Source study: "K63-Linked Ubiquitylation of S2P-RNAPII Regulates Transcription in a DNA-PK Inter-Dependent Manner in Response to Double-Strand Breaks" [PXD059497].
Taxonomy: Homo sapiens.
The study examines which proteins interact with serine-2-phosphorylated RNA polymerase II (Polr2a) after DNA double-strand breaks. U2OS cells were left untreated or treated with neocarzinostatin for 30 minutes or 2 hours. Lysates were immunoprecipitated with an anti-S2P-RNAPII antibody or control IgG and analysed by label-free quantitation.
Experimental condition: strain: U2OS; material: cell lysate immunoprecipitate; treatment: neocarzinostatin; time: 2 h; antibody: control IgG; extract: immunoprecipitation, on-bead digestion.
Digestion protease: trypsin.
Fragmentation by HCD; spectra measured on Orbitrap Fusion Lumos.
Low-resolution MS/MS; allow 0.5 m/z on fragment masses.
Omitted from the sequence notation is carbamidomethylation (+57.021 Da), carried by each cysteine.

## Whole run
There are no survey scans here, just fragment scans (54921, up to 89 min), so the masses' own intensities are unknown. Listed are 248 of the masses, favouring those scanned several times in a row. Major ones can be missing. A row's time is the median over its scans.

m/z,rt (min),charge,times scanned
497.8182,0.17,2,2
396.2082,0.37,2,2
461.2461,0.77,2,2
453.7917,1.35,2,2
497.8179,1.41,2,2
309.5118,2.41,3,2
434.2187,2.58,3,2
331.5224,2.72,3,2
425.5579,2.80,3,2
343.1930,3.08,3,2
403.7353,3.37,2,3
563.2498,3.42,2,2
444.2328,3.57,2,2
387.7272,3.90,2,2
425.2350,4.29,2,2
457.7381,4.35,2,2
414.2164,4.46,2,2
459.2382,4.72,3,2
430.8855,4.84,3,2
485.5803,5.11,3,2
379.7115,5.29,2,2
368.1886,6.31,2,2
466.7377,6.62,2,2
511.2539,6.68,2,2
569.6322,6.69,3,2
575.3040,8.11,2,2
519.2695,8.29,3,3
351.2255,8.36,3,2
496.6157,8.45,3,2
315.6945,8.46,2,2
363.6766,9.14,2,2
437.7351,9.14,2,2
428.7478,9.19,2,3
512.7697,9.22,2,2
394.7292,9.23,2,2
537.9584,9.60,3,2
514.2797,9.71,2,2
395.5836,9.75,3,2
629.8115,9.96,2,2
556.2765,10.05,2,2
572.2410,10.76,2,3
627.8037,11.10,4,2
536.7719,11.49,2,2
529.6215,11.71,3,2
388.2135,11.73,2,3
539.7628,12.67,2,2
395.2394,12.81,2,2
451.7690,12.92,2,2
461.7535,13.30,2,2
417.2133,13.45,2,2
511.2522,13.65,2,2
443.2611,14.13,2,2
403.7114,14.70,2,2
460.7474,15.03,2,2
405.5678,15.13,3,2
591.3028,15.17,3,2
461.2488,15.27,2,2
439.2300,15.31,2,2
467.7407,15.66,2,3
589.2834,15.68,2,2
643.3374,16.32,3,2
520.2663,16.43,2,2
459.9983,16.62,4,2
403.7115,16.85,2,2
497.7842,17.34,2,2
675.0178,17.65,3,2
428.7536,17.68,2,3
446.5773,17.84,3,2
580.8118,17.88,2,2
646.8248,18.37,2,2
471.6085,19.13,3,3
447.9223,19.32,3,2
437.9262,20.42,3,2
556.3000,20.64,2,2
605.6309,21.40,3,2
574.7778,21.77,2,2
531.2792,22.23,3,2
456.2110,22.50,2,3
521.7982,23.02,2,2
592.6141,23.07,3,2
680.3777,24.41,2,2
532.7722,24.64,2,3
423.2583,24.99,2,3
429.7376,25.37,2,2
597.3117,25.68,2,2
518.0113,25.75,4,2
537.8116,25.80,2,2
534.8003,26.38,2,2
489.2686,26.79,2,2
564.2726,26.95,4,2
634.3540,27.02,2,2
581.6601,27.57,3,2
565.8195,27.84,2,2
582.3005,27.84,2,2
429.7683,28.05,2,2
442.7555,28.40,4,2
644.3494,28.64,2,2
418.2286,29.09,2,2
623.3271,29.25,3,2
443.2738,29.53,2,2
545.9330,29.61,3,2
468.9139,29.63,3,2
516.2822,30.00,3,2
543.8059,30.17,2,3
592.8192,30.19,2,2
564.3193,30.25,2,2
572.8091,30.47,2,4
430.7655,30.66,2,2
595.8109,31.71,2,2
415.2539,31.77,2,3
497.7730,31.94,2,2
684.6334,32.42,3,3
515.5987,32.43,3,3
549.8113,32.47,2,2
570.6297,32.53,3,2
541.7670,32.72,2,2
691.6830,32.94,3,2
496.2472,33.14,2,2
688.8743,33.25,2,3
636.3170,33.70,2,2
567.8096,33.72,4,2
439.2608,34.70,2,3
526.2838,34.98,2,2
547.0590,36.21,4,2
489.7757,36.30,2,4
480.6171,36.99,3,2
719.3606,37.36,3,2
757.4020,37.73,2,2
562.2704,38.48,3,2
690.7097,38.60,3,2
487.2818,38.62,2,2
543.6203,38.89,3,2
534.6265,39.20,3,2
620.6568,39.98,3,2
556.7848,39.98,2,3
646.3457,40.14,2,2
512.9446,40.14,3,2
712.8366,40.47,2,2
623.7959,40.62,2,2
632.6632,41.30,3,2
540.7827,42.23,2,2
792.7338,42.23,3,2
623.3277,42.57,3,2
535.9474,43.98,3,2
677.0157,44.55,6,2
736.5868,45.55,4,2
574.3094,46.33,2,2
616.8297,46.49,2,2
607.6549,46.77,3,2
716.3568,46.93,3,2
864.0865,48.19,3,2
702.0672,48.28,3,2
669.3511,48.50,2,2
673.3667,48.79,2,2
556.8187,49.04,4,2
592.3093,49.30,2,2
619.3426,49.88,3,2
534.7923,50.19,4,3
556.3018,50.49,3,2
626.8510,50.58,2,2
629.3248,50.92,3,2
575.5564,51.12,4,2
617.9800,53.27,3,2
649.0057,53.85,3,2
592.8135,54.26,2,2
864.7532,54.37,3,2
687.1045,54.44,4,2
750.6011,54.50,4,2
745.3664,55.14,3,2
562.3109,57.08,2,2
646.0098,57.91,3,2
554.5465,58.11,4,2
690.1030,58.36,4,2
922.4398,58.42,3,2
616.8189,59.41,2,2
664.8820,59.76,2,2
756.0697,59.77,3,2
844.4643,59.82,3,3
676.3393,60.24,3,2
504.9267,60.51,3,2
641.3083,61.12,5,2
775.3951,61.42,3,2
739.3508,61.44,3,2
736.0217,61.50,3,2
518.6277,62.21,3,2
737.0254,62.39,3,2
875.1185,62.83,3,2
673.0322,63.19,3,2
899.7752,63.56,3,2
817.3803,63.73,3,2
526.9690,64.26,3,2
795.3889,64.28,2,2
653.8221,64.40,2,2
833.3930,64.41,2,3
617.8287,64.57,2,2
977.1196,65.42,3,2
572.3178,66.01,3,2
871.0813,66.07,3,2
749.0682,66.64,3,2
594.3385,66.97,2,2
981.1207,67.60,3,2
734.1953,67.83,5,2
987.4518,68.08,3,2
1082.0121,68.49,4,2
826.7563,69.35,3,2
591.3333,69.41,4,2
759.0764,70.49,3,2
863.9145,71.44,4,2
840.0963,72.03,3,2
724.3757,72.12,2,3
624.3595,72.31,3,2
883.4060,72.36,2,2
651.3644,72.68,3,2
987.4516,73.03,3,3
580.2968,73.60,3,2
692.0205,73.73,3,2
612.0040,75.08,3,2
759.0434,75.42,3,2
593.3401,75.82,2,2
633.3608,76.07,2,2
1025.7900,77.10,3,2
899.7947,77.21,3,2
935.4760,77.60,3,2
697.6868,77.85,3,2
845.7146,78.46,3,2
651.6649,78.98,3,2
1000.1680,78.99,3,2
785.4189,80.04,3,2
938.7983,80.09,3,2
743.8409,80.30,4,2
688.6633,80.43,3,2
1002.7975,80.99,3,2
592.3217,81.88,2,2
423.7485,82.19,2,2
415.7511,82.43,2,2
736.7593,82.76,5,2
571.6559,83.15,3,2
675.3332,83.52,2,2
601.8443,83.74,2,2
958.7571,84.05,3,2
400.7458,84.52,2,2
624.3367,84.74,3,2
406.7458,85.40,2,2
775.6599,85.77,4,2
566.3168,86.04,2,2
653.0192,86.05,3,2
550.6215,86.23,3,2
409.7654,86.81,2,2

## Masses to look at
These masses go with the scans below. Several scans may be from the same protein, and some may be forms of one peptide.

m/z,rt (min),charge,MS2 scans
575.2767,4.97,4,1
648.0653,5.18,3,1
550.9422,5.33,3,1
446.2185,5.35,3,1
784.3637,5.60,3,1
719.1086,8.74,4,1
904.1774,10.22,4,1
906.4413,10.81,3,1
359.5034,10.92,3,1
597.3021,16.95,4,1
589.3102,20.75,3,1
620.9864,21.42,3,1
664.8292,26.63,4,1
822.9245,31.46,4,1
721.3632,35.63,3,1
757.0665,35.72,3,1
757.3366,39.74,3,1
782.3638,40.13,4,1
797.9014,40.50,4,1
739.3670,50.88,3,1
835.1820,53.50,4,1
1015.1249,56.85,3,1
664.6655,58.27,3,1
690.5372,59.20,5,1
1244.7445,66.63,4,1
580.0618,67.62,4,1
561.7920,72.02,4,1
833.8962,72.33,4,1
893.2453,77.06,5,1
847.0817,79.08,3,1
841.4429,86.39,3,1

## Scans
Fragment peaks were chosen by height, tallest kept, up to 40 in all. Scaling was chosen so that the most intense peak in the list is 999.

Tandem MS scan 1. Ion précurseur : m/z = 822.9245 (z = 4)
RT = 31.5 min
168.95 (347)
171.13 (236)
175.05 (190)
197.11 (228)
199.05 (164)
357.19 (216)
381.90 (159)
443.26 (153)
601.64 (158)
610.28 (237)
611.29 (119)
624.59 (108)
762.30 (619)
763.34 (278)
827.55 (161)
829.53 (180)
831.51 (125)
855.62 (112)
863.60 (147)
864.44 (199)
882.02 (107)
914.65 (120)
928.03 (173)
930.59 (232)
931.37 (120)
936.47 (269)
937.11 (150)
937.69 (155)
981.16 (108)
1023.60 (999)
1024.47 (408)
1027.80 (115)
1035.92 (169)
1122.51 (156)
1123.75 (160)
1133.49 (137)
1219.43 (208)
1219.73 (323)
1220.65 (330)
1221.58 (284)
Peptide call: KKVSGTLDTPEKTVDSQGPTPVCTPTFLER - 90%
Protein: MKI67 FHA domain-interacting nucleolar phosphoprotein (NIFK, Q9BYG3)
Peak assignments: y(1)+ at 175.05, y(6)+ at 762.30, y(6)++ at 381.90, y(7)+ at 863.60, y(8)+ at 1023.60, y(9)+ at 1122.51, y(10)+ at 1219.73, y(10)++ at 610.28, b(4)+ at 443.26, b(8)+ at 829.53, b(9)+ at 930.59, b(10)+ at 1027.80, b(18)++ at 936.47, b(20)++ at 1035.92, b(22)++ at 1133.49, y(6)+ 13C at 763.34, y(8)+ 13C at 1024.47

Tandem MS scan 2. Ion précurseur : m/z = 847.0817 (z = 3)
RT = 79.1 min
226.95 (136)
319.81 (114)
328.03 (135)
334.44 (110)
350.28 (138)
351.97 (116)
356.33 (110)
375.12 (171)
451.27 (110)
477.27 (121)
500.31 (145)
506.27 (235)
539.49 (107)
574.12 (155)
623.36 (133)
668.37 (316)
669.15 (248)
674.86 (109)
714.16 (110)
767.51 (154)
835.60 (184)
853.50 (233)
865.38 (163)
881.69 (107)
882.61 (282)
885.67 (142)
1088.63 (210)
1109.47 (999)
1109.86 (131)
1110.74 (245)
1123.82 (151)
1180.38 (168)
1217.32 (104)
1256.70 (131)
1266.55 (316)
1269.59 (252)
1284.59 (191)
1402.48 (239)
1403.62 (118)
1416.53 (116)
Peptide call: RATPIEVLCENFPEEMATYLR - 90%
Protein: Casein kinase I isoform gamma-2 (CSNK1G2, P78368) (or a close relative)
Peak assignments: y(3)+ at 451.27, y(5)+ at 623.36, y(9)+ at 1109.47, y(10)+ at 1256.70, b(5)+ at 539.49, b(6)+ at 668.37, b(7)+ at 767.51, y(7)-H2O+ at 865.38

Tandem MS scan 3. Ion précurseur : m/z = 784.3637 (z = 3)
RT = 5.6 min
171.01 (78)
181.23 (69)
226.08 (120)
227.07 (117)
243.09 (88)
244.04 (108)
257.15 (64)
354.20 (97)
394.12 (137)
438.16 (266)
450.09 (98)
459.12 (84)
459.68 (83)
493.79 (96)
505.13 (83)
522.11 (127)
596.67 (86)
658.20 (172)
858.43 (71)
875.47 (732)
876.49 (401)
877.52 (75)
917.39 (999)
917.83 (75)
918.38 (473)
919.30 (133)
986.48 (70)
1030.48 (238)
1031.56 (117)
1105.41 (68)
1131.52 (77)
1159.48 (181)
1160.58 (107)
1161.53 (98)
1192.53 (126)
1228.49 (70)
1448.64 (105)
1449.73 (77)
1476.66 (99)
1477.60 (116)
Peptide call: SRPTSEGSDIESTEPQKQCSK - 99%
Protein: La-related protein 7 (LARP7, Q4G0J3)
Peak assignments: y(3)+ at 394.12, y(4)+ at 522.11, y(7)+ at 875.47, y(7)++ at 438.16, y(9)+ at 1105.41, y(10)+ at 1192.53, y(10)++ at 596.67, b(2)+ at 244.04, b(3)++ at 171.01, b(6)+ at 658.20, b(9)+ at 917.39, b(9)++ at 459.12, b(10)+ at 1030.48, b(11)+ at 1159.48, b(14)+ at 1476.66, y(4)-NH3+ at 505.13, y(7)-NH3+ at 858.43, y(8)-H2O+ at 986.48, b(2)-H2O+ at 226.08, b(12)-H2O+ at 1228.49, a(11)+ at 1131.52, a(14)+ at 1448.64, y(7)+ 13C at 876.49, b(10)+ 13C at 1031.56, b(11)+ 13C at 1160.58

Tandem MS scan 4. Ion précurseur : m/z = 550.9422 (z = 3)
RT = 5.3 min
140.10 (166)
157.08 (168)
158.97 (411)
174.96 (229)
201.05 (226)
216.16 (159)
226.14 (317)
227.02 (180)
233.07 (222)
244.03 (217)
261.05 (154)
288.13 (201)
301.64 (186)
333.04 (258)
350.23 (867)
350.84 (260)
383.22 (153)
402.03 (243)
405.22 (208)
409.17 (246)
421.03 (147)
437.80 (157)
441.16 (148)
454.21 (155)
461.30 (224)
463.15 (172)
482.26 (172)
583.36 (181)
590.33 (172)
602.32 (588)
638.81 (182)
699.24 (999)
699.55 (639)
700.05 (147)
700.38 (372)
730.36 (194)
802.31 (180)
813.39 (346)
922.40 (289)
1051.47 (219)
Peptide call: MENPKESSSSLKTGR - 99%
Protein: General transcription factor 3C polypeptide 1 (GTF3C1, Q12789)
Peak assignments: y(1)+ at 174.96, y(3)+ at 333.04, y(4)+ at 461.30, y(9)+ at 922.40, y(10)+ at 1051.47, y(11)++ at 590.33, y(12)++ at 638.81, b(2)+ at 261.05, y(1)-H2O+ at 157.08, b(4)-H2O+ at 454.21, a(2)+ at 233.07, b(7)++ or y(8)-H2O++ at 409.17

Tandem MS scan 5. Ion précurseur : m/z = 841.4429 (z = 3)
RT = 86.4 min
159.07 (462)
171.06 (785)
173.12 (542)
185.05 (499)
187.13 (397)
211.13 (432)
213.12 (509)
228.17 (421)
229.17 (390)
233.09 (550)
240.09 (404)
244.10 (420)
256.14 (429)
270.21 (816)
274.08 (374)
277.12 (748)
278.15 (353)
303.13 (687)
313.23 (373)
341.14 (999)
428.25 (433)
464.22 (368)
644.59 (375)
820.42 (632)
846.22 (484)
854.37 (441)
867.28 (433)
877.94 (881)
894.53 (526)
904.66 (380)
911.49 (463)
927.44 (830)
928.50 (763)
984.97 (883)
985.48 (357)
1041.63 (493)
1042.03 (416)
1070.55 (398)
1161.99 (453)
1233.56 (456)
Peptide call: AVVAVLVDDTSSEVLDELYRATR as its M+1 isotope - 90%
Protein: Tumor necrosis factor alpha-induced protein 8-like protein 1 (TNFAIP8L1, Q8WVP5)
Peak assignments: y(14)++ at 820.42, y(15)++ at 877.94, y(17)++ at 984.97, y(18)++ at 1041.63, b(2)+ at 171.06, b(3)+ at 270.21, b(4)+ at 341.14, b(11)+ at 1070.55

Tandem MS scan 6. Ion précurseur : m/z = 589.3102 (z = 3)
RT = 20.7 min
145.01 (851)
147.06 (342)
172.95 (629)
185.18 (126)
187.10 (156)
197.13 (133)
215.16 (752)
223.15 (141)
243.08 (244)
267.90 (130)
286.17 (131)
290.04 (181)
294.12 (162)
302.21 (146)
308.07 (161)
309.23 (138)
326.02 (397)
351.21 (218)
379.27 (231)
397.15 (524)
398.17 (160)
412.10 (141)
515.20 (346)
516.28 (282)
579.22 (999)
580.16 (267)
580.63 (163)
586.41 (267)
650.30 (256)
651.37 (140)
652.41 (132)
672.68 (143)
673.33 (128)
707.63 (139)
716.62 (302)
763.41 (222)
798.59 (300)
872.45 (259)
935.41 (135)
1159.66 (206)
Peptide call: no reliable match

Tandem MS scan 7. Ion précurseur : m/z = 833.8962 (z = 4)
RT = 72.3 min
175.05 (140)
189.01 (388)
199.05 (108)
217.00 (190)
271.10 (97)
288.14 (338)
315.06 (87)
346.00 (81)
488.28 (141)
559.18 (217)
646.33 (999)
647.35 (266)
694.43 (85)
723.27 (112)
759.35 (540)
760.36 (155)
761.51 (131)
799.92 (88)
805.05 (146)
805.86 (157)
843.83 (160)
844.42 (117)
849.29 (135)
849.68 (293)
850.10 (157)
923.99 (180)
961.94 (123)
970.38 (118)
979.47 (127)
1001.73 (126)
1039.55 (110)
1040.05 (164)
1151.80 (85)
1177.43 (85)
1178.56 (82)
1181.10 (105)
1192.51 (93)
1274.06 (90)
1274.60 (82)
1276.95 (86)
Peptide call: DTDSEEEIREAFRVFDKDGNGYISAAELR - 90%
Protein: Calmodulin-1 (CALM1, P0DP23)
Peak assignments: y(1)+ at 175.05, y(2)+ at 288.14, y(4)+ at 488.28, y(5)+ at 559.18, y(6)+ at 646.33, y(7)+ at 759.35, y(9)+ at 979.47, y(27)+++ at 1039.55, b(2)+ at 217.00, b(16)++ at 970.38, b(20)++ at 1177.43, y(2)-NH3+ at 271.10, b(2)-H2O+ at 199.05, a(2)+ at 189.01, y(6)+ 13C at 647.35, y(7)+ 13C at 760.36

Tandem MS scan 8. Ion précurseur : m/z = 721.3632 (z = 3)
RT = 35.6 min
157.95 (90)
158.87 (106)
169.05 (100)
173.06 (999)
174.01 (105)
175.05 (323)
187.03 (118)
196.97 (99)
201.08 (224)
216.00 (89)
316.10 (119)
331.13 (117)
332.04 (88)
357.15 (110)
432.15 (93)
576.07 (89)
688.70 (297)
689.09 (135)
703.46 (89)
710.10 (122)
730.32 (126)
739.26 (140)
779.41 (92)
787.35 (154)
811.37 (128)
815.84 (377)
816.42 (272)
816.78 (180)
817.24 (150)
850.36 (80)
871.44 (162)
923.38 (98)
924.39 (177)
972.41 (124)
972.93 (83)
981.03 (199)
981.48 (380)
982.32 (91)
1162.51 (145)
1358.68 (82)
Peptide call: TVDSQGPTPVCTPTFLERR as its M+1 isotope - 99%
Protein: MKI67 FHA domain-interacting nucleolar phosphoprotein (NIFK, Q9BYG3)
Peak assignments: y(1)+ at 175.05, y(2)+ at 331.13, y(11)++ at 688.70, y(12)++ at 739.26, y(13)++ at 787.35, y(14)++ at 815.84, y(16)++ at 923.38, y(17)++ at 981.03, b(2)+ at 201.08, b(3)+ at 316.10, y(1)-NH3+ at 157.95, y(9)-NH3+ at 1162.51, y(11)-NH3+ at 1358.68, a(2)+ at 173.06

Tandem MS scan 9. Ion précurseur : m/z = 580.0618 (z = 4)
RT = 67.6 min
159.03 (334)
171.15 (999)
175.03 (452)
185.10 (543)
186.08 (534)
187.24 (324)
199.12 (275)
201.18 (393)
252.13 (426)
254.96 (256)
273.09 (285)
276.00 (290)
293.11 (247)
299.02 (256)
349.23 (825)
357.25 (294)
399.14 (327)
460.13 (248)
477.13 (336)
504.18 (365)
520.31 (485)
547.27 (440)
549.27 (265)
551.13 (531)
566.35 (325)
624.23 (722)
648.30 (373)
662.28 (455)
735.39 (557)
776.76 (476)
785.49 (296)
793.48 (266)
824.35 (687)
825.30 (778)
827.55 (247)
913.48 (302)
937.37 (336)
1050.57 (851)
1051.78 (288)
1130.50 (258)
Peptide call: AVTGYKDPYSGKLISLFQAMK - 99%
Protein: Plectin (PLEC, Q15149)
Peak assignments: y(3)+ at 349.23, y(3)++ at 175.03, y(4)+ at 477.13, y(5)+ at 624.23, y(7)+ at 824.35, y(8)+ at 937.37, y(9)+ at 1050.57, y(12)++ at 662.28, y(16)++ at 913.48, b(2)+ at 171.15, b(7)+ at 735.39, y(4)-NH3+ at 460.13

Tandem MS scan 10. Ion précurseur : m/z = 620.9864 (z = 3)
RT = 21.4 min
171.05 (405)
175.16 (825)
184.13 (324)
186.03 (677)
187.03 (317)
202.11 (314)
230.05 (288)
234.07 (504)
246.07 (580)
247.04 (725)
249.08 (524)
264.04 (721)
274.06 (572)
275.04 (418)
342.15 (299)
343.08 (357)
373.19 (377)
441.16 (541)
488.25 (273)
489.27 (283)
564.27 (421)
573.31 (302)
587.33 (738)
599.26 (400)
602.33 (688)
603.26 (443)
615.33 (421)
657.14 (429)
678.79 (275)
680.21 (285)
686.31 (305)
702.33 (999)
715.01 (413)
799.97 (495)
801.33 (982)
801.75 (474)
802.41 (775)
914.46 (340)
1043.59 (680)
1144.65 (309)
Peptide call: QYVDNPTGGKVDEALVR - 99%
Protein: Mediator of RNA polymerase II transcription subunit 13-like (MED13L, Q71F56)
Peak assignments: y(1)+ at 175.16, y(2)+ at 274.06, y(4)++ at 230.05, y(5)+ at 587.33, y(6)+ at 702.33, y(7)+ at 801.33, y(10)+ at 1043.59, y(11)+ at 1144.65, y(11)++ at 573.31, y(13)++ at 678.79, b(4)-H2O+ at 488.25, b(4)-NH3+ at 489.27, a(2)+ at 264.04, parent-H2O+++ at 615.33

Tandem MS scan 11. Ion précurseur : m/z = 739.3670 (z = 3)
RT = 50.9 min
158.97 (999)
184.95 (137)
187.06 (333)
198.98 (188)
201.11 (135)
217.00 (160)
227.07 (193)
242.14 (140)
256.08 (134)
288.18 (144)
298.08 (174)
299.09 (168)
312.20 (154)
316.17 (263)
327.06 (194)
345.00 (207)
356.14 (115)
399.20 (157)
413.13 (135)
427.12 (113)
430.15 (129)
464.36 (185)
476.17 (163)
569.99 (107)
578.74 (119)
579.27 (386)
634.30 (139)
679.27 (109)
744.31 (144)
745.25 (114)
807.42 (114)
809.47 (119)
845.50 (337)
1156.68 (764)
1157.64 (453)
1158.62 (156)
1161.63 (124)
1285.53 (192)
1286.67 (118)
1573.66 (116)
Peptide call: SVSAADLSEAEPTLTHMSITR - 90%
Protein: NAD-dependent protein deacetylase sirtuin-7 (SIRT7, Q9NRC8)
Peak assignments: y(4)+ at 476.17, y(6)+ at 744.31, y(7)+ at 845.50, y(10)+ at 1156.68, y(10)++ at 578.74, y(11)+ at 1285.53, y(12)++ at 679.27, b(2)+ at 187.06, b(4)+ at 345.00, y(11)-H2O++ at 634.30, b(3)-H2O+ at 256.08, b(4)-H2O+ at 327.06, a(2)+ at 158.97, y(10)+ 13C at 1157.64, y(11)+ 13C at 1286.67

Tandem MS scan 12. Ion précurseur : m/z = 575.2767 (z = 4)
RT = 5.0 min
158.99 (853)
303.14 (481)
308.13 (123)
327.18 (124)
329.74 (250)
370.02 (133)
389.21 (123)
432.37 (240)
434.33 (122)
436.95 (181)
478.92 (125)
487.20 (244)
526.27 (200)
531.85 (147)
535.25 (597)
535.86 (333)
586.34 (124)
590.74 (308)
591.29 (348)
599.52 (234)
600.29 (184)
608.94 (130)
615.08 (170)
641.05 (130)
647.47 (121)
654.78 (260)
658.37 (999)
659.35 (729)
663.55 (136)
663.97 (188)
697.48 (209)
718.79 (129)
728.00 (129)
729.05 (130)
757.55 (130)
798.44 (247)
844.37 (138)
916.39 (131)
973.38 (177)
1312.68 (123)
Peptide call: KRGHTASESDEQQWPEEKR - 99%
Protein: Sister chromatid cohesion protein PDS5 homolog B (PDS5B, Q9NTI5)
Peak assignments: y(2)+ at 303.14, y(3)+ at 432.37, y(5)+ at 658.37, y(5)++ at 329.74, y(6)+ at 844.37, b(7)++ at 370.02, b(8)++ at 434.33, b(10)++ at 535.25, b(13)++ at 728.00, b(10)-H2O++ at 526.27, b(11)-H2O++ at 590.74, b(12)-H2O++ at 654.78, b(13)-H2O++ at 718.79, b(12)++ or y(10)-H2O++ at 663.97, immonium W at 158.99

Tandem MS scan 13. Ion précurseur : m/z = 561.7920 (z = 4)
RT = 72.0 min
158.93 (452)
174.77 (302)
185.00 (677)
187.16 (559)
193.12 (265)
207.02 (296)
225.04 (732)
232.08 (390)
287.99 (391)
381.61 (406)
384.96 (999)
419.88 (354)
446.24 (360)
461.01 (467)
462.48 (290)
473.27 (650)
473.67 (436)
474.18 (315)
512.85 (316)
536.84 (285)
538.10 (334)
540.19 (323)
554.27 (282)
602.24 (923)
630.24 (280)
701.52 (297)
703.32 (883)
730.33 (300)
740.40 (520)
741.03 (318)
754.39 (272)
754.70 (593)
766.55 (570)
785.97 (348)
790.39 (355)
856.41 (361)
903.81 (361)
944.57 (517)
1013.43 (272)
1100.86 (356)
Peptide call: SAEEGRLLAESADLVTELQGR - 99%
Protein: NAD-dependent protein deacetylase sirtuin-7 (SIRT7, Q9NRC8)
Peak assignments: y(2)+ at 232.08, y(4)+ at 473.27, y(5)+ at 602.24, y(6)+ at 703.32, b(2)+ at 158.93, b(3)+ at 287.99, b(6)+ at 630.24, b(8)+ at 856.41, y(9)-NH3+ at 1013.43

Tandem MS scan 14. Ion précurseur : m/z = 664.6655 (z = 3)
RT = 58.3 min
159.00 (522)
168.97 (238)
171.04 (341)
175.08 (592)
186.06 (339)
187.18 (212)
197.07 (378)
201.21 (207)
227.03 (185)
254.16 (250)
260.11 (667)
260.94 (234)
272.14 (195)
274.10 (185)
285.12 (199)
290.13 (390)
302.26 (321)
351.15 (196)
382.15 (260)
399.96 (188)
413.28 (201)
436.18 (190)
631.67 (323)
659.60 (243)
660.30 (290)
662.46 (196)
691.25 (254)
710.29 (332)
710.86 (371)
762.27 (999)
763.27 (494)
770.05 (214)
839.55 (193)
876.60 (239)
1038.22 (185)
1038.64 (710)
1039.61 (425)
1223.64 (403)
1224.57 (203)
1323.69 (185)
Peptide call: GLTWDPVGKYIASQADDR - 99%
Protein: Protein HIRA (HIRA, P54198)
Peak assignments: y(1)+ at 175.08, y(2)+ at 290.13, y(6)+ at 691.25, y(7)+ at 762.27, y(7)++ at 382.15, y(9)+ at 1038.64, y(11)+ at 1223.64, y(13)++ at 710.86, b(2)+ at 171.04, b(3)+ at 272.14, b(3)-H2O+ at 254.16, immonium W at 159.00, y(7)+ 13C at 763.27, y(9)+ 13C at 1039.61, y(11)+ 13C at 1224.57

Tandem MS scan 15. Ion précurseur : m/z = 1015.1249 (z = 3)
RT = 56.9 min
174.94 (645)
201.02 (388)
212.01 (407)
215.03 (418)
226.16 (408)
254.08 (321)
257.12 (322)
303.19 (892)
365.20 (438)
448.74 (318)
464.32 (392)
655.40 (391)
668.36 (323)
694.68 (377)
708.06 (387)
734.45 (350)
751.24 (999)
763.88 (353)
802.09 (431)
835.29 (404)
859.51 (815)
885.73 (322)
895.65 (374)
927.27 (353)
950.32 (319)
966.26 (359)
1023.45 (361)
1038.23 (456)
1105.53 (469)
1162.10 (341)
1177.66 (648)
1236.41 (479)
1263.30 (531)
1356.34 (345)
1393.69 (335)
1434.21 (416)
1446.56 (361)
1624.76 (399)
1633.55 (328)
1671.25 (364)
Peptide call: not identified

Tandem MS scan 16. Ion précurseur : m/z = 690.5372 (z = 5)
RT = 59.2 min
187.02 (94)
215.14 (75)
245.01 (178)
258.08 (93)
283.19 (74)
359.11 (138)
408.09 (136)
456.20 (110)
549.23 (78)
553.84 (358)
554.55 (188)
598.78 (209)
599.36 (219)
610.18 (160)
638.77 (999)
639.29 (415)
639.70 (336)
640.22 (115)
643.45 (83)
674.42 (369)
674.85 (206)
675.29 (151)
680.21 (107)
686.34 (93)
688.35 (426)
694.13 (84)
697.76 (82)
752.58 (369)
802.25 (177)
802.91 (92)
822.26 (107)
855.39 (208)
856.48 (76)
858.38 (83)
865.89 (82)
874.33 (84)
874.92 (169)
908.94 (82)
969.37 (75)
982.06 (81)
Peptide call: RSDYDREALLGVQEDVDEYVKLGHEEQQK - 90%
Protein: Reticulocalbin-2 (RCN2, Q14257)
Peak assignments: y(7)+ at 855.39, y(9)++ at 549.23, y(15)++ at 908.94, b(3)+ at 359.11, b(9)++ at 553.84, b(11)++ at 638.77, b(12)++ at 688.35, b(13)++ at 752.58, b(15)++ at 874.33, b(18)+++ at 697.76, y(2)-NH3+ at 258.08, y(7)+ 13C at 856.48

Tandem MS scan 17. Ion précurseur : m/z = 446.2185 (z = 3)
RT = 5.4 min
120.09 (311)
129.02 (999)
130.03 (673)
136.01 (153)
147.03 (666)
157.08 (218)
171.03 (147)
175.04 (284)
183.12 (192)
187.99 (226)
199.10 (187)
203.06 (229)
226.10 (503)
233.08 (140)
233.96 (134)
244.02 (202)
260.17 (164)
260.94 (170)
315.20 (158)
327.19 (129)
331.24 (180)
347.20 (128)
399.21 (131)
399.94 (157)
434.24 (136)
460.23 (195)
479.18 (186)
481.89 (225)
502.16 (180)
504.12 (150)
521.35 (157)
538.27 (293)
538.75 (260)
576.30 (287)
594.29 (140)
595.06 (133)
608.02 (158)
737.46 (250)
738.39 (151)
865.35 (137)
Relative to scan 4, the neutral mass is about 314.17 Da lighter. Shared peaks include scan 4's b(2)+. Shifted by that mass, divided by the ion's charge: that scan's y(4)+ to 147.03 (y(1)+ here), y(10)+ to 737.46 (y(7)+ here), y(12)++ to 481.89 (y(9)++ here).
Peptide call: MENPKESSSSLK - 99%
Protein: General transcription factor 3C polypeptide 1 (GTF3C1, Q12789)
Peak assignments: y(1)+ at 147.03, y(2)+ at 260.17, y(3)+ at 347.20, y(4)+ at 434.24, y(5)+ at 521.35, y(7)+ at 737.46, y(8)+ at 865.35, y(9)++ at 481.89, y(10)++ at 538.75, b(2)+ at 260.94, y(1)-H2O+ at 129.02, y(5)-NH3+ at 504.12, a(2)+ at 233.08, y(7)+ 13C at 738.39

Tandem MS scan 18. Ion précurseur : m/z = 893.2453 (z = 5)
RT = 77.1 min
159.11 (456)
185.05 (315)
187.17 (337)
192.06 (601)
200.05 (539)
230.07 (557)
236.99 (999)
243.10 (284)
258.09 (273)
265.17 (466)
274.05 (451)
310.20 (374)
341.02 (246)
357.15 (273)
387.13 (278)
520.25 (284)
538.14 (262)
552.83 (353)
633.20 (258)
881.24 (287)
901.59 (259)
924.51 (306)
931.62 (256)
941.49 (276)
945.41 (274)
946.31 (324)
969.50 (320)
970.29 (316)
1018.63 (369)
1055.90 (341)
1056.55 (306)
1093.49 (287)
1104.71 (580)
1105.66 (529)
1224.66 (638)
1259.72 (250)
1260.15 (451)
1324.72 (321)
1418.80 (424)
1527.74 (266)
Peptide call: YTGDTISMAQTQLFAWEAYDKGSEVHLQADPTKLELLYK as its M+1 isotope - 55%
Protein: Pre-mRNA-splicing factor SLU7 (SLU7, O95391), if the peptide is right
Peak assignments: y(2)+ at 310.20, y(9)+ at 1104.71, y(9)++ at 552.83, y(12)+ at 1418.80, y(22)++ at 1260.15, y(24)+++ at 945.41, y(27)+++ at 1055.90, b(2)+ at 265.17, b(5)+ at 538.14, b(5)-H2O+ at 520.25, b(6)-H2O+ at 633.20, a(2)+ at 236.99, immonium W at 159.11

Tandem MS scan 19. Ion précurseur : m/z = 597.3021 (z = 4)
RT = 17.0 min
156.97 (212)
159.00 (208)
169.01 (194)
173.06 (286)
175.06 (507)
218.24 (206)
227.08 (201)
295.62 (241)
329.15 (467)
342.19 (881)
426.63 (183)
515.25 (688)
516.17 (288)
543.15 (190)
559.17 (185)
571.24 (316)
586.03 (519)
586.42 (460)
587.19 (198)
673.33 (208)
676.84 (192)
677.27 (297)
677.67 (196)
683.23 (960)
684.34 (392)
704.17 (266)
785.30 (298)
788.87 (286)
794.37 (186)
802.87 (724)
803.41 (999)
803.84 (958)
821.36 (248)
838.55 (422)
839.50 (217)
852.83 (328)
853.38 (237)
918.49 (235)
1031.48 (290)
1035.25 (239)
Peptide call: RKWFEATDSRTPEVPAGEGPR - 90%
Protein: TRIO and F-actin-binding protein (TRIOBP, Q9H2D6)
Peak assignments: y(1)+ at 175.06, y(3)+ at 329.15, y(5)+ at 515.25, y(6)+ at 586.03, y(7)+ at 683.23, y(7)++ at 342.19, y(13)++ at 677.27, y(15)++ at 785.30, b(10)+++ at 426.63, b(13)++ at 802.87, b(14)++ at 852.83, y(1)-H2O+ at 156.97, b(13)-NH3++ or b(13)-H2O++ at 794.37, immonium W at 159.00, y(5)+ 13C at 516.17, y(7)+ 13C at 684.34

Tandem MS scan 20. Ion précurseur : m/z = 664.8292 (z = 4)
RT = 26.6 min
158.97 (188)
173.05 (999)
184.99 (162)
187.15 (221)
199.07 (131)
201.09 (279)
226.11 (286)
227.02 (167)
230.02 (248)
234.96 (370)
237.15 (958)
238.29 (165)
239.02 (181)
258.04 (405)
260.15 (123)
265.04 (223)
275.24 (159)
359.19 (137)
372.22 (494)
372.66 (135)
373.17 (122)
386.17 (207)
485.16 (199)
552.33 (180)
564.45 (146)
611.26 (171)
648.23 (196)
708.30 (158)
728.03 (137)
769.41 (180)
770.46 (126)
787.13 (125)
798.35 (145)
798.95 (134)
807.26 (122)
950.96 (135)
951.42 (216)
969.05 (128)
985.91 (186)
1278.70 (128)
Peptide call: SLPCQVYVNHGENLKTEQWPQK as its M+1 isotope - 75%
Protein: Mediator of RNA polymerase II transcription subunit 25 (MED25, Q71SY5), if the peptide is right
Peak assignments: y(2)+ at 275.24, y(3)+ at 372.22, b(2)+ at 201.09, y(2)-NH3+ at 258.04, a(2)+ at 173.05, y(6)-NH3+ or y(13)++ at 798.35, y(16)++ or b(17)++ at 985.91, immonium W at 158.97

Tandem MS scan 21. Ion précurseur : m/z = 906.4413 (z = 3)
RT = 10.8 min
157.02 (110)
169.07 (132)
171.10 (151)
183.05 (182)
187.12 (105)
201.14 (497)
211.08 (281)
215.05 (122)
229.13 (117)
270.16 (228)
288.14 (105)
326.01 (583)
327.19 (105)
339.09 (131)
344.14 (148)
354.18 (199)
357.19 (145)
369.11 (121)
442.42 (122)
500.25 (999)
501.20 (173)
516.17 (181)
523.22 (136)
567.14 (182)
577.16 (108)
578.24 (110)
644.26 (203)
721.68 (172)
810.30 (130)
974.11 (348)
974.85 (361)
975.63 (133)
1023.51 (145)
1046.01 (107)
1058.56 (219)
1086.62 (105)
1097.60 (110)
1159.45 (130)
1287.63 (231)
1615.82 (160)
Peptide call: EVDATSPAPSTSSTVKTEGAEATPGAQK - 90%
Protein: Gamma-interferon-inducible protein 16 (IFI16, Q16666)
Peak assignments: y(5)+ at 500.25, y(12)+ at 1159.45, y(13)+ at 1287.63, y(20)++ at 974.11, b(2)+ at 229.13, b(3)+ at 344.14, b(5)+ at 516.17, b(21)++ at 1023.51, b(2)-H2O+ at 211.08, b(3)-H2O+ at 326.01, a(2)+ at 201.14, y(5)+ 13C at 501.20

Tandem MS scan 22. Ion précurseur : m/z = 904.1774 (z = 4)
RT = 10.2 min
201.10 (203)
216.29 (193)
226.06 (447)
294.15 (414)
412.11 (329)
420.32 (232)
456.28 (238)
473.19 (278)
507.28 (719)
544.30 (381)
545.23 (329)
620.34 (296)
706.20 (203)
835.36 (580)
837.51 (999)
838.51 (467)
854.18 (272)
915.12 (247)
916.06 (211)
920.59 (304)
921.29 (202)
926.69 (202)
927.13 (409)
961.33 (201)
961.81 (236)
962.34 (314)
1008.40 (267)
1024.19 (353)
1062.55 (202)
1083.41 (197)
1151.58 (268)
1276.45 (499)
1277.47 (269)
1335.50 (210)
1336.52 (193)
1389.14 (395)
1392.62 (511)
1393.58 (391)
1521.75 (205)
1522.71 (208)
Peptide call: VKTSQPPVPQGEAEEDSQGKEGPSGSGDSQLSASSR - 90%
Protein: General transcription factor 3C polypeptide 1 (GTF3C1, Q12789)
Peak assignments: y(4)+ at 420.32, y(5)+ at 507.28, y(6)+ at 620.34, y(8)+ at 835.36, y(12)+ at 1151.58, y(14)+ at 1335.50, y(15)+ at 1392.62, y(16)+ at 1521.75, y(18)++ at 854.18, y(20)++ at 961.81, y(22)++ at 1083.41, y(26)++ at 1276.45, y(28)++ at 1389.14, y(28)+++ at 926.69, y(31)+++ at 1024.19, b(5)+ at 544.30, b(8)+ at 837.51, b(10)+ at 1062.55, b(28)+++ at 927.13, b(8)+ 13C at 838.51, y(14)+ 13C at 1336.52, y(15)+ 13C at 1393.58, y(16)+ 13C at 1522.71

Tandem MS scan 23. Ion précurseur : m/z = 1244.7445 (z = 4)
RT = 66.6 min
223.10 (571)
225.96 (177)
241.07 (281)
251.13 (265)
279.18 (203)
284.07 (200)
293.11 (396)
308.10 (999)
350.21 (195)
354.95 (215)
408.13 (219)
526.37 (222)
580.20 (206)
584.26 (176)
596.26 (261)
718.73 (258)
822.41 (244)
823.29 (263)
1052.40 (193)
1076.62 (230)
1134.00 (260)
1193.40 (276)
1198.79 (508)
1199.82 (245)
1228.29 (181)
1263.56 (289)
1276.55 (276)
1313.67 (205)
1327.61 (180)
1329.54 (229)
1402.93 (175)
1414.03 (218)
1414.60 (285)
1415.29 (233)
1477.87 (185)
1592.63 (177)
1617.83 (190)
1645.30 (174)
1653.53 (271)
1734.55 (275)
Peptide call: SYGMYEDYENEQYGEYEGDEEEDMGKEDYDDFTKELNQYR - 90%
Protein: Zinc finger CCCH domain-containing protein 4 (ZC3H4, Q9UPT8)
Peak assignments: y(4)+ at 580.20, y(6)+ at 822.41, y(8)++ at 526.37, y(9)+ at 1198.79, y(10)+ at 1313.67, y(17)++ at 1076.62, y(18)++ at 1134.00, y(21)++ at 1327.61, y(23)++ at 1414.03, y(28)++ at 1734.55, b(2)+ at 251.13, b(3)+ at 308.10, b(5)-H2O+ at 584.26, a(2)+ at 223.10, y(9)+ 13C at 1199.82

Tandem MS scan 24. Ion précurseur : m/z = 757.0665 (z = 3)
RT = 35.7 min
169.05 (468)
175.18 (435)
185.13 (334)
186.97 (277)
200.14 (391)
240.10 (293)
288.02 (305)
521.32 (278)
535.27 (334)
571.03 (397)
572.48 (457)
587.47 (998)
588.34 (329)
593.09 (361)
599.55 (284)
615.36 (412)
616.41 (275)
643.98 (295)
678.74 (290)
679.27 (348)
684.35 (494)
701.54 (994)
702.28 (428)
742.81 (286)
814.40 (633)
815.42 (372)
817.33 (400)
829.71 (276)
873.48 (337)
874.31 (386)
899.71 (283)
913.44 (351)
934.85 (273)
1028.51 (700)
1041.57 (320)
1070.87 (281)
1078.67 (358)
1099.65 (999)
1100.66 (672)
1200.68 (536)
Peptide call: KEAGTKEEPVTADVINPMALR - 99%
Protein: U4/U6.U5 tri-snRNP-associated protein 1 (SART1, O43290)
Peak assignments: y(1)+ at 175.18, y(5)+ at 587.47, y(6)+ at 701.54, y(7)+ at 814.40, y(8)+ at 913.44, y(9)+ at 1028.51, y(10)+ at 1099.65, y(11)+ at 1200.68, y(20)++ at 1070.87, b(6)+ at 615.36, b(8)+ at 873.48, b(10)++ at 535.27, b(13)++ at 679.27, b(2)-H2O+ at 240.10, y(5)+ 13C at 588.34, y(7)+ 13C at 815.42, y(10)+ 13C at 1100.66

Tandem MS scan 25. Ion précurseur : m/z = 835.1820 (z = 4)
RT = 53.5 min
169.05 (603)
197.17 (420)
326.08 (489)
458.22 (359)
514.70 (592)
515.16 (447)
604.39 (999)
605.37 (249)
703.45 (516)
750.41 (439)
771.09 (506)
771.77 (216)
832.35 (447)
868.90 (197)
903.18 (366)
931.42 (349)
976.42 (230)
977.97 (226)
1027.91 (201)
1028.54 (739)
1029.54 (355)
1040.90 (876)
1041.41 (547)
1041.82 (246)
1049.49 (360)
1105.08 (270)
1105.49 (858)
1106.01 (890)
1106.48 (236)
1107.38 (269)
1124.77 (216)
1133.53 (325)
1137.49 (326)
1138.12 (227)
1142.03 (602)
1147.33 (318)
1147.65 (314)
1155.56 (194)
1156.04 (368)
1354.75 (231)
Peptide call: ARQEELYSELQARETFEKTPVEVPVGGFK - 90%
Protein: Plectin (PLEC, Q15149)
Peak assignments: y(6)+ at 604.39, y(7)+ at 703.45, y(8)+ at 832.35, y(9)+ at 931.42, y(10)+ at 1028.54, b(15)++ at 903.18, b(16)++ at 976.42, b(17)++ at 1040.90, b(18)++ at 1105.49, b(19)++ at 1156.04, y(6)+ 13C at 605.37, y(10)+ 13C at 1029.54

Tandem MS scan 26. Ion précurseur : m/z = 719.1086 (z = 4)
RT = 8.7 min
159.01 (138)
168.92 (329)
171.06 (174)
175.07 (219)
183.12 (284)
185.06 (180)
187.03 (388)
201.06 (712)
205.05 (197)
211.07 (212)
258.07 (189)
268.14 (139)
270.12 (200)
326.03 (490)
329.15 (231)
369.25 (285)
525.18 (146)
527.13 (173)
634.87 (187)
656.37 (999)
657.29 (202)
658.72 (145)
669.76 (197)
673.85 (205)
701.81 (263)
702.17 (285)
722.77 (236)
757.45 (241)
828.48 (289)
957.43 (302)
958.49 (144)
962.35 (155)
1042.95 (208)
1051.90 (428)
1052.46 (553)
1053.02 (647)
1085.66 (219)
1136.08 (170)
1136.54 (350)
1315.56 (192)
Compared with scan 21, this peptide measures about 156.10 Da heavier. Moved by the same mass, divided by the ion's charge: that scan's y(5)+ to 656.37 (y(6)+ here), y(12)+ to 1315.56 (y(13)+ here), y(20)++ to 1052.46 (y(21)++ here).
Peptide call: EVDATSPAPSTSSTVKTEGAEATPGAQKR - 90%
Protein: Gamma-interferon-inducible protein 16 (IFI16, Q16666)
Peak assignments: y(1)+ at 175.07, y(6)+ at 656.37, y(6)++ at 329.15, y(7)+ at 757.45, y(8)+ at 828.48, y(9)+ at 957.43, y(11)+ at 1085.66, y(13)+ at 1315.56, y(14)++ at 722.77, y(21)++ at 1052.46, y(21)+++ at 701.81, y(23)++ at 1136.54, b(2)-H2O+ at 211.07, a(2)+ at 201.06, y(6)+ 13C at 657.29, y(9)+ 13C at 958.49

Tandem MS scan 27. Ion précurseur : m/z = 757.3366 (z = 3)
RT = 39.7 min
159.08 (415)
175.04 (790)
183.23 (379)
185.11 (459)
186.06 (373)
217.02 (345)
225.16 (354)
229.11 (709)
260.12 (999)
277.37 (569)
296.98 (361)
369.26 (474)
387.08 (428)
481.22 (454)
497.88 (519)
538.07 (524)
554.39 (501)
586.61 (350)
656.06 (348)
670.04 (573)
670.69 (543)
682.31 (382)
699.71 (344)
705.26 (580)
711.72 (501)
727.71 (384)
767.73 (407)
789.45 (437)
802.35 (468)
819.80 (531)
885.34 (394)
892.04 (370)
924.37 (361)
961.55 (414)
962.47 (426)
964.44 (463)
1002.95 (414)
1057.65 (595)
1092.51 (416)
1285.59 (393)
Peptide call: no peptide assigned

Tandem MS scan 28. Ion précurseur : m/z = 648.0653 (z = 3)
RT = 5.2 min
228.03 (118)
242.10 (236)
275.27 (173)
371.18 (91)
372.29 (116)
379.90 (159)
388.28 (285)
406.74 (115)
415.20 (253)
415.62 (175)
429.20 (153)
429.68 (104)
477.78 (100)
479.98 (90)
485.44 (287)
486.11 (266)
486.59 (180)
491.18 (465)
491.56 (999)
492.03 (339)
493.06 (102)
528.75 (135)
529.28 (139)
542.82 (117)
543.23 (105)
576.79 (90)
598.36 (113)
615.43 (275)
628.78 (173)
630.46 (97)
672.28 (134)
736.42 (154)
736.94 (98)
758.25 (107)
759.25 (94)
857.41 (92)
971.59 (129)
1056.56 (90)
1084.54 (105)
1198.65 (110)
Peptide call: unknown

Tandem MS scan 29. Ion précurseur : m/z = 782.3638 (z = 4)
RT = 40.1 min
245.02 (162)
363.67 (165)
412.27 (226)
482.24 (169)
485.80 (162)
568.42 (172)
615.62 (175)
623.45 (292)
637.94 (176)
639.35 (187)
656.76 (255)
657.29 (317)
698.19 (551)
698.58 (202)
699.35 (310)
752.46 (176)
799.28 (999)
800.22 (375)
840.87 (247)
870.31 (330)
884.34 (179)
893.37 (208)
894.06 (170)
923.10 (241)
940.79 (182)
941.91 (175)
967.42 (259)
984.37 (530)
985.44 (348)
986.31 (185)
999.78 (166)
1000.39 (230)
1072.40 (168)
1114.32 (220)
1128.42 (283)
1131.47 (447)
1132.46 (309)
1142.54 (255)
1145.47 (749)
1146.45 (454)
Peptide call: QRGWEEDEDPERKGAIVFNATSEFCR - 90%
Protein: U4/U6.U5 tri-snRNP-associated protein 1 (SART1, O43290)
Peak assignments: y(3)+ at 482.24, y(5)+ at 698.19, y(6)+ at 799.28, y(7)+ at 870.31, y(8)+ at 984.37, y(9)+ at 1131.47, y(25)+++ at 1000.39, b(5)+ at 657.29, b(9)+ at 1145.47, b(18)++ at 1072.40, y(8)-NH3+ at 967.42, b(5)-H2O+ at 639.35, b(7)-NH3+ at 884.34, b(9)-NH3+ at 1128.42, y(6)+ 13C at 800.22, y(8)+ 13C at 985.44, y(9)+ 13C at 1132.46, b(9)+ 13C at 1146.45

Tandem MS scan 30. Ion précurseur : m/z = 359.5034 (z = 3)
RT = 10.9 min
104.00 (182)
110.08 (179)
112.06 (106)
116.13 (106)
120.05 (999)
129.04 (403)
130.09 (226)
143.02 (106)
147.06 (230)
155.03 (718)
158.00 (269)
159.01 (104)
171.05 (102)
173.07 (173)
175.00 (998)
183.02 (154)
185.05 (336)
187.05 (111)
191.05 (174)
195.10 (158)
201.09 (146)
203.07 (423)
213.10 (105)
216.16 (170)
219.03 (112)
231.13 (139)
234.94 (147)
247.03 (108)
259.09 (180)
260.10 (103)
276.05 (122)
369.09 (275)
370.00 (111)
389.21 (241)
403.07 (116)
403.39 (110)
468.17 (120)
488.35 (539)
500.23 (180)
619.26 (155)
Peptide call: TNMDFVGHR - 90%
Protein: Protein HIRA (HIRA, P54198)
Peak assignments: y(1)+ at 175.00, y(3)+ at 369.09, y(3)++ at 185.05, y(4)+ at 468.17, y(4)++ at 234.94, y(8)++ at 488.35, b(2)+ at 216.16, y(1)-NH3+ at 158.00, immonium M at 104.00, immonium H at 110.08, immonium F at 120.05

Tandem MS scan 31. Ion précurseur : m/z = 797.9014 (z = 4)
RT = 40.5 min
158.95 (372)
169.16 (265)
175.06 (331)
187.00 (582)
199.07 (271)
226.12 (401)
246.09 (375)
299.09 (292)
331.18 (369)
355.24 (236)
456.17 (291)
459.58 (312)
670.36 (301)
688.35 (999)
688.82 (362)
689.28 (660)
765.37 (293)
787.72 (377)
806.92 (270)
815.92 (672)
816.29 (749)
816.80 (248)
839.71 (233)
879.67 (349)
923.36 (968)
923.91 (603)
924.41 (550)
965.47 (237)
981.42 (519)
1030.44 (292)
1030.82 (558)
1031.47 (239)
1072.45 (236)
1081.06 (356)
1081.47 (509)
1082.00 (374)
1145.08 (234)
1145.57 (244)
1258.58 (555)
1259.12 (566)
Peptide call: VSGTLDTPEKTVDSQGPTPVCTPTFLERR - 99%
Protein: MKI67 FHA domain-interacting nucleolar phosphoprotein (NIFK, Q9BYG3)
Peak assignments: y(1)+ at 175.06, y(2)+ at 331.18, y(11)++ at 688.35, y(14)++ at 816.29, y(15)++ at 879.67, y(16)++ at 923.36, y(17)++ at 981.42, y(18)++ at 1030.44, y(19)++ at 1081.47, y(20)++ at 1145.57, y(22)++ at 1258.58, b(2)+ at 187.00, b(2)-H2O+ at 169.16, b(3)-H2O+ at 226.12, a(2)+ at 158.95, y(21)+++ or y(14)-H2O++ at 806.92, y(19)-NH3++ or y(19)-H2O++ at 1072.45

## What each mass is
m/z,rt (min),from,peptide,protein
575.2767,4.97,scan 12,KRGHTASESDEQQWPEEKR,PDS5B
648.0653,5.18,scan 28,unknown,-
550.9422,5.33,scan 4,MENPKESSSSLKTGR,GTF3C1
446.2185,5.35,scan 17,MENPKESSSSLK,GTF3C1
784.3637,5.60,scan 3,SRPTSEGSDIESTEPQKQCSK,LARP7
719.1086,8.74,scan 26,EVDATSPAPSTSSTVKTEGAEATPGAQKR,IFI16
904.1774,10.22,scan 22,VKTSQPPVPQGEAEEDSQGKEGPSGSGDSQLSASSR,GTF3C1
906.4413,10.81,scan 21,EVDATSPAPSTSSTVKTEGAEATPGAQK,IFI16
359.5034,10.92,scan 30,TNMDFVGHR,HIRA
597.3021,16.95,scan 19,RKWFEATDSRTPEVPAGEGPR,TRIOBP
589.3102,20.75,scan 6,unknown,-
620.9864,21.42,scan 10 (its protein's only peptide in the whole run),QYVDNPTGGKVDEALVR,MED13L (rests on one peptide)
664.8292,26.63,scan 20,SLPCQVYVNHGENLKTEQWPQK as its M+1 isotope (uncertain),"MED25, if the peptide is right"
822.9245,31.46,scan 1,KKVSGTLDTPEKTVDSQGPTPVCTPTFLER,NIFK
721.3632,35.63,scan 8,TVDSQGPTPVCTPTFLERR as its M+1 isotope,NIFK
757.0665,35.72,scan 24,KEAGTKEEPVTADVINPMALR,SART1
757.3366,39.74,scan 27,unknown,-
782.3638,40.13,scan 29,QRGWEEDEDPERKGAIVFNATSEFCR,SART1
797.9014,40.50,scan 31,VSGTLDTPEKTVDSQGPTPVCTPTFLERR,NIFK
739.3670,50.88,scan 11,SVSAADLSEAEPTLTHMSITR,SIRT7
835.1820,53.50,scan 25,ARQEELYSELQARETFEKTPVEVPVGGFK,PLEC
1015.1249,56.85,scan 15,unknown,-
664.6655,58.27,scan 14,GLTWDPVGKYIASQADDR,HIRA
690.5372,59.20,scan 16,RSDYDREALLGVQEDVDEYVKLGHEEQQK,RCN2
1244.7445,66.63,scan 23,SYGMYEDYENEQYGEYEGDEEEDMGKEDYDDFTKELNQYR,ZC3H4
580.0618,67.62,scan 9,AVTGYKDPYSGKLISLFQAMK,PLEC
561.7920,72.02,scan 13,SAEEGRLLAESADLVTELQGR,SIRT7
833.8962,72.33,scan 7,DTDSEEEIREAFRVFDKDGNGYISAAELR,CALM1
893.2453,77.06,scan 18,YTGDTISMAQTQLFAWEAYDKGSEVHLQADPTKLELLYK as its M+1 isotope (uncertain),"SLU7, if the peptide is right"
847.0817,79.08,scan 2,RATPIEVLCENFPEEMATYLR,CSNK1G2 (or a close relative)
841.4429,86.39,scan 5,AVVAVLVDDTSSEVLDELYRATR as its M+1 isotope,TNFAIP8L1

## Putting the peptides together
- Scans 1, 8 and 31: 3 peptides of MKI67 FHA domain-interacting nucleolar phosphoprotein (NIFK, Q9BYG3). These scans cover residues 215-245 of its 293 residues.
- Scans 4, 17 and 22: 3 peptides of General transcription factor 3C polypeptide 1 (GTF3C1, Q12789). These scans cover residues 586-600 and 723-758 of its 2109 residues.
- Scans 9 and 25: 2 peptides of Plectin (PLEC, Q15149). These scans cover residues 3356-3384 and 4147-4167 of its 4684 residues.
- Scans 11 and 13: 2 peptides of NAD-dependent protein deacetylase sirtuin-7 (SIRT7, Q9NRC8). These scans cover residues 44-64 and 134-154 of its 400 residues.
- Scans 14 and 30: 2 peptides of Protein HIRA (HIRA, P54198). These scans cover residues 179-196 and 260-268 of its 1017 residues.
- Scans 21 and 26: 2 peptides of Gamma-interferon-inducible protein 16 (IFI16, Q16666). These scans cover residues 101-129 of its 785 residues.
- Scans 24 and 29: 2 peptides of U4/U6.U5 tri-snRNP-associated protein 1 (SART1, O43290). These scans cover residues 142-162 and 536-561 of its 800 residues.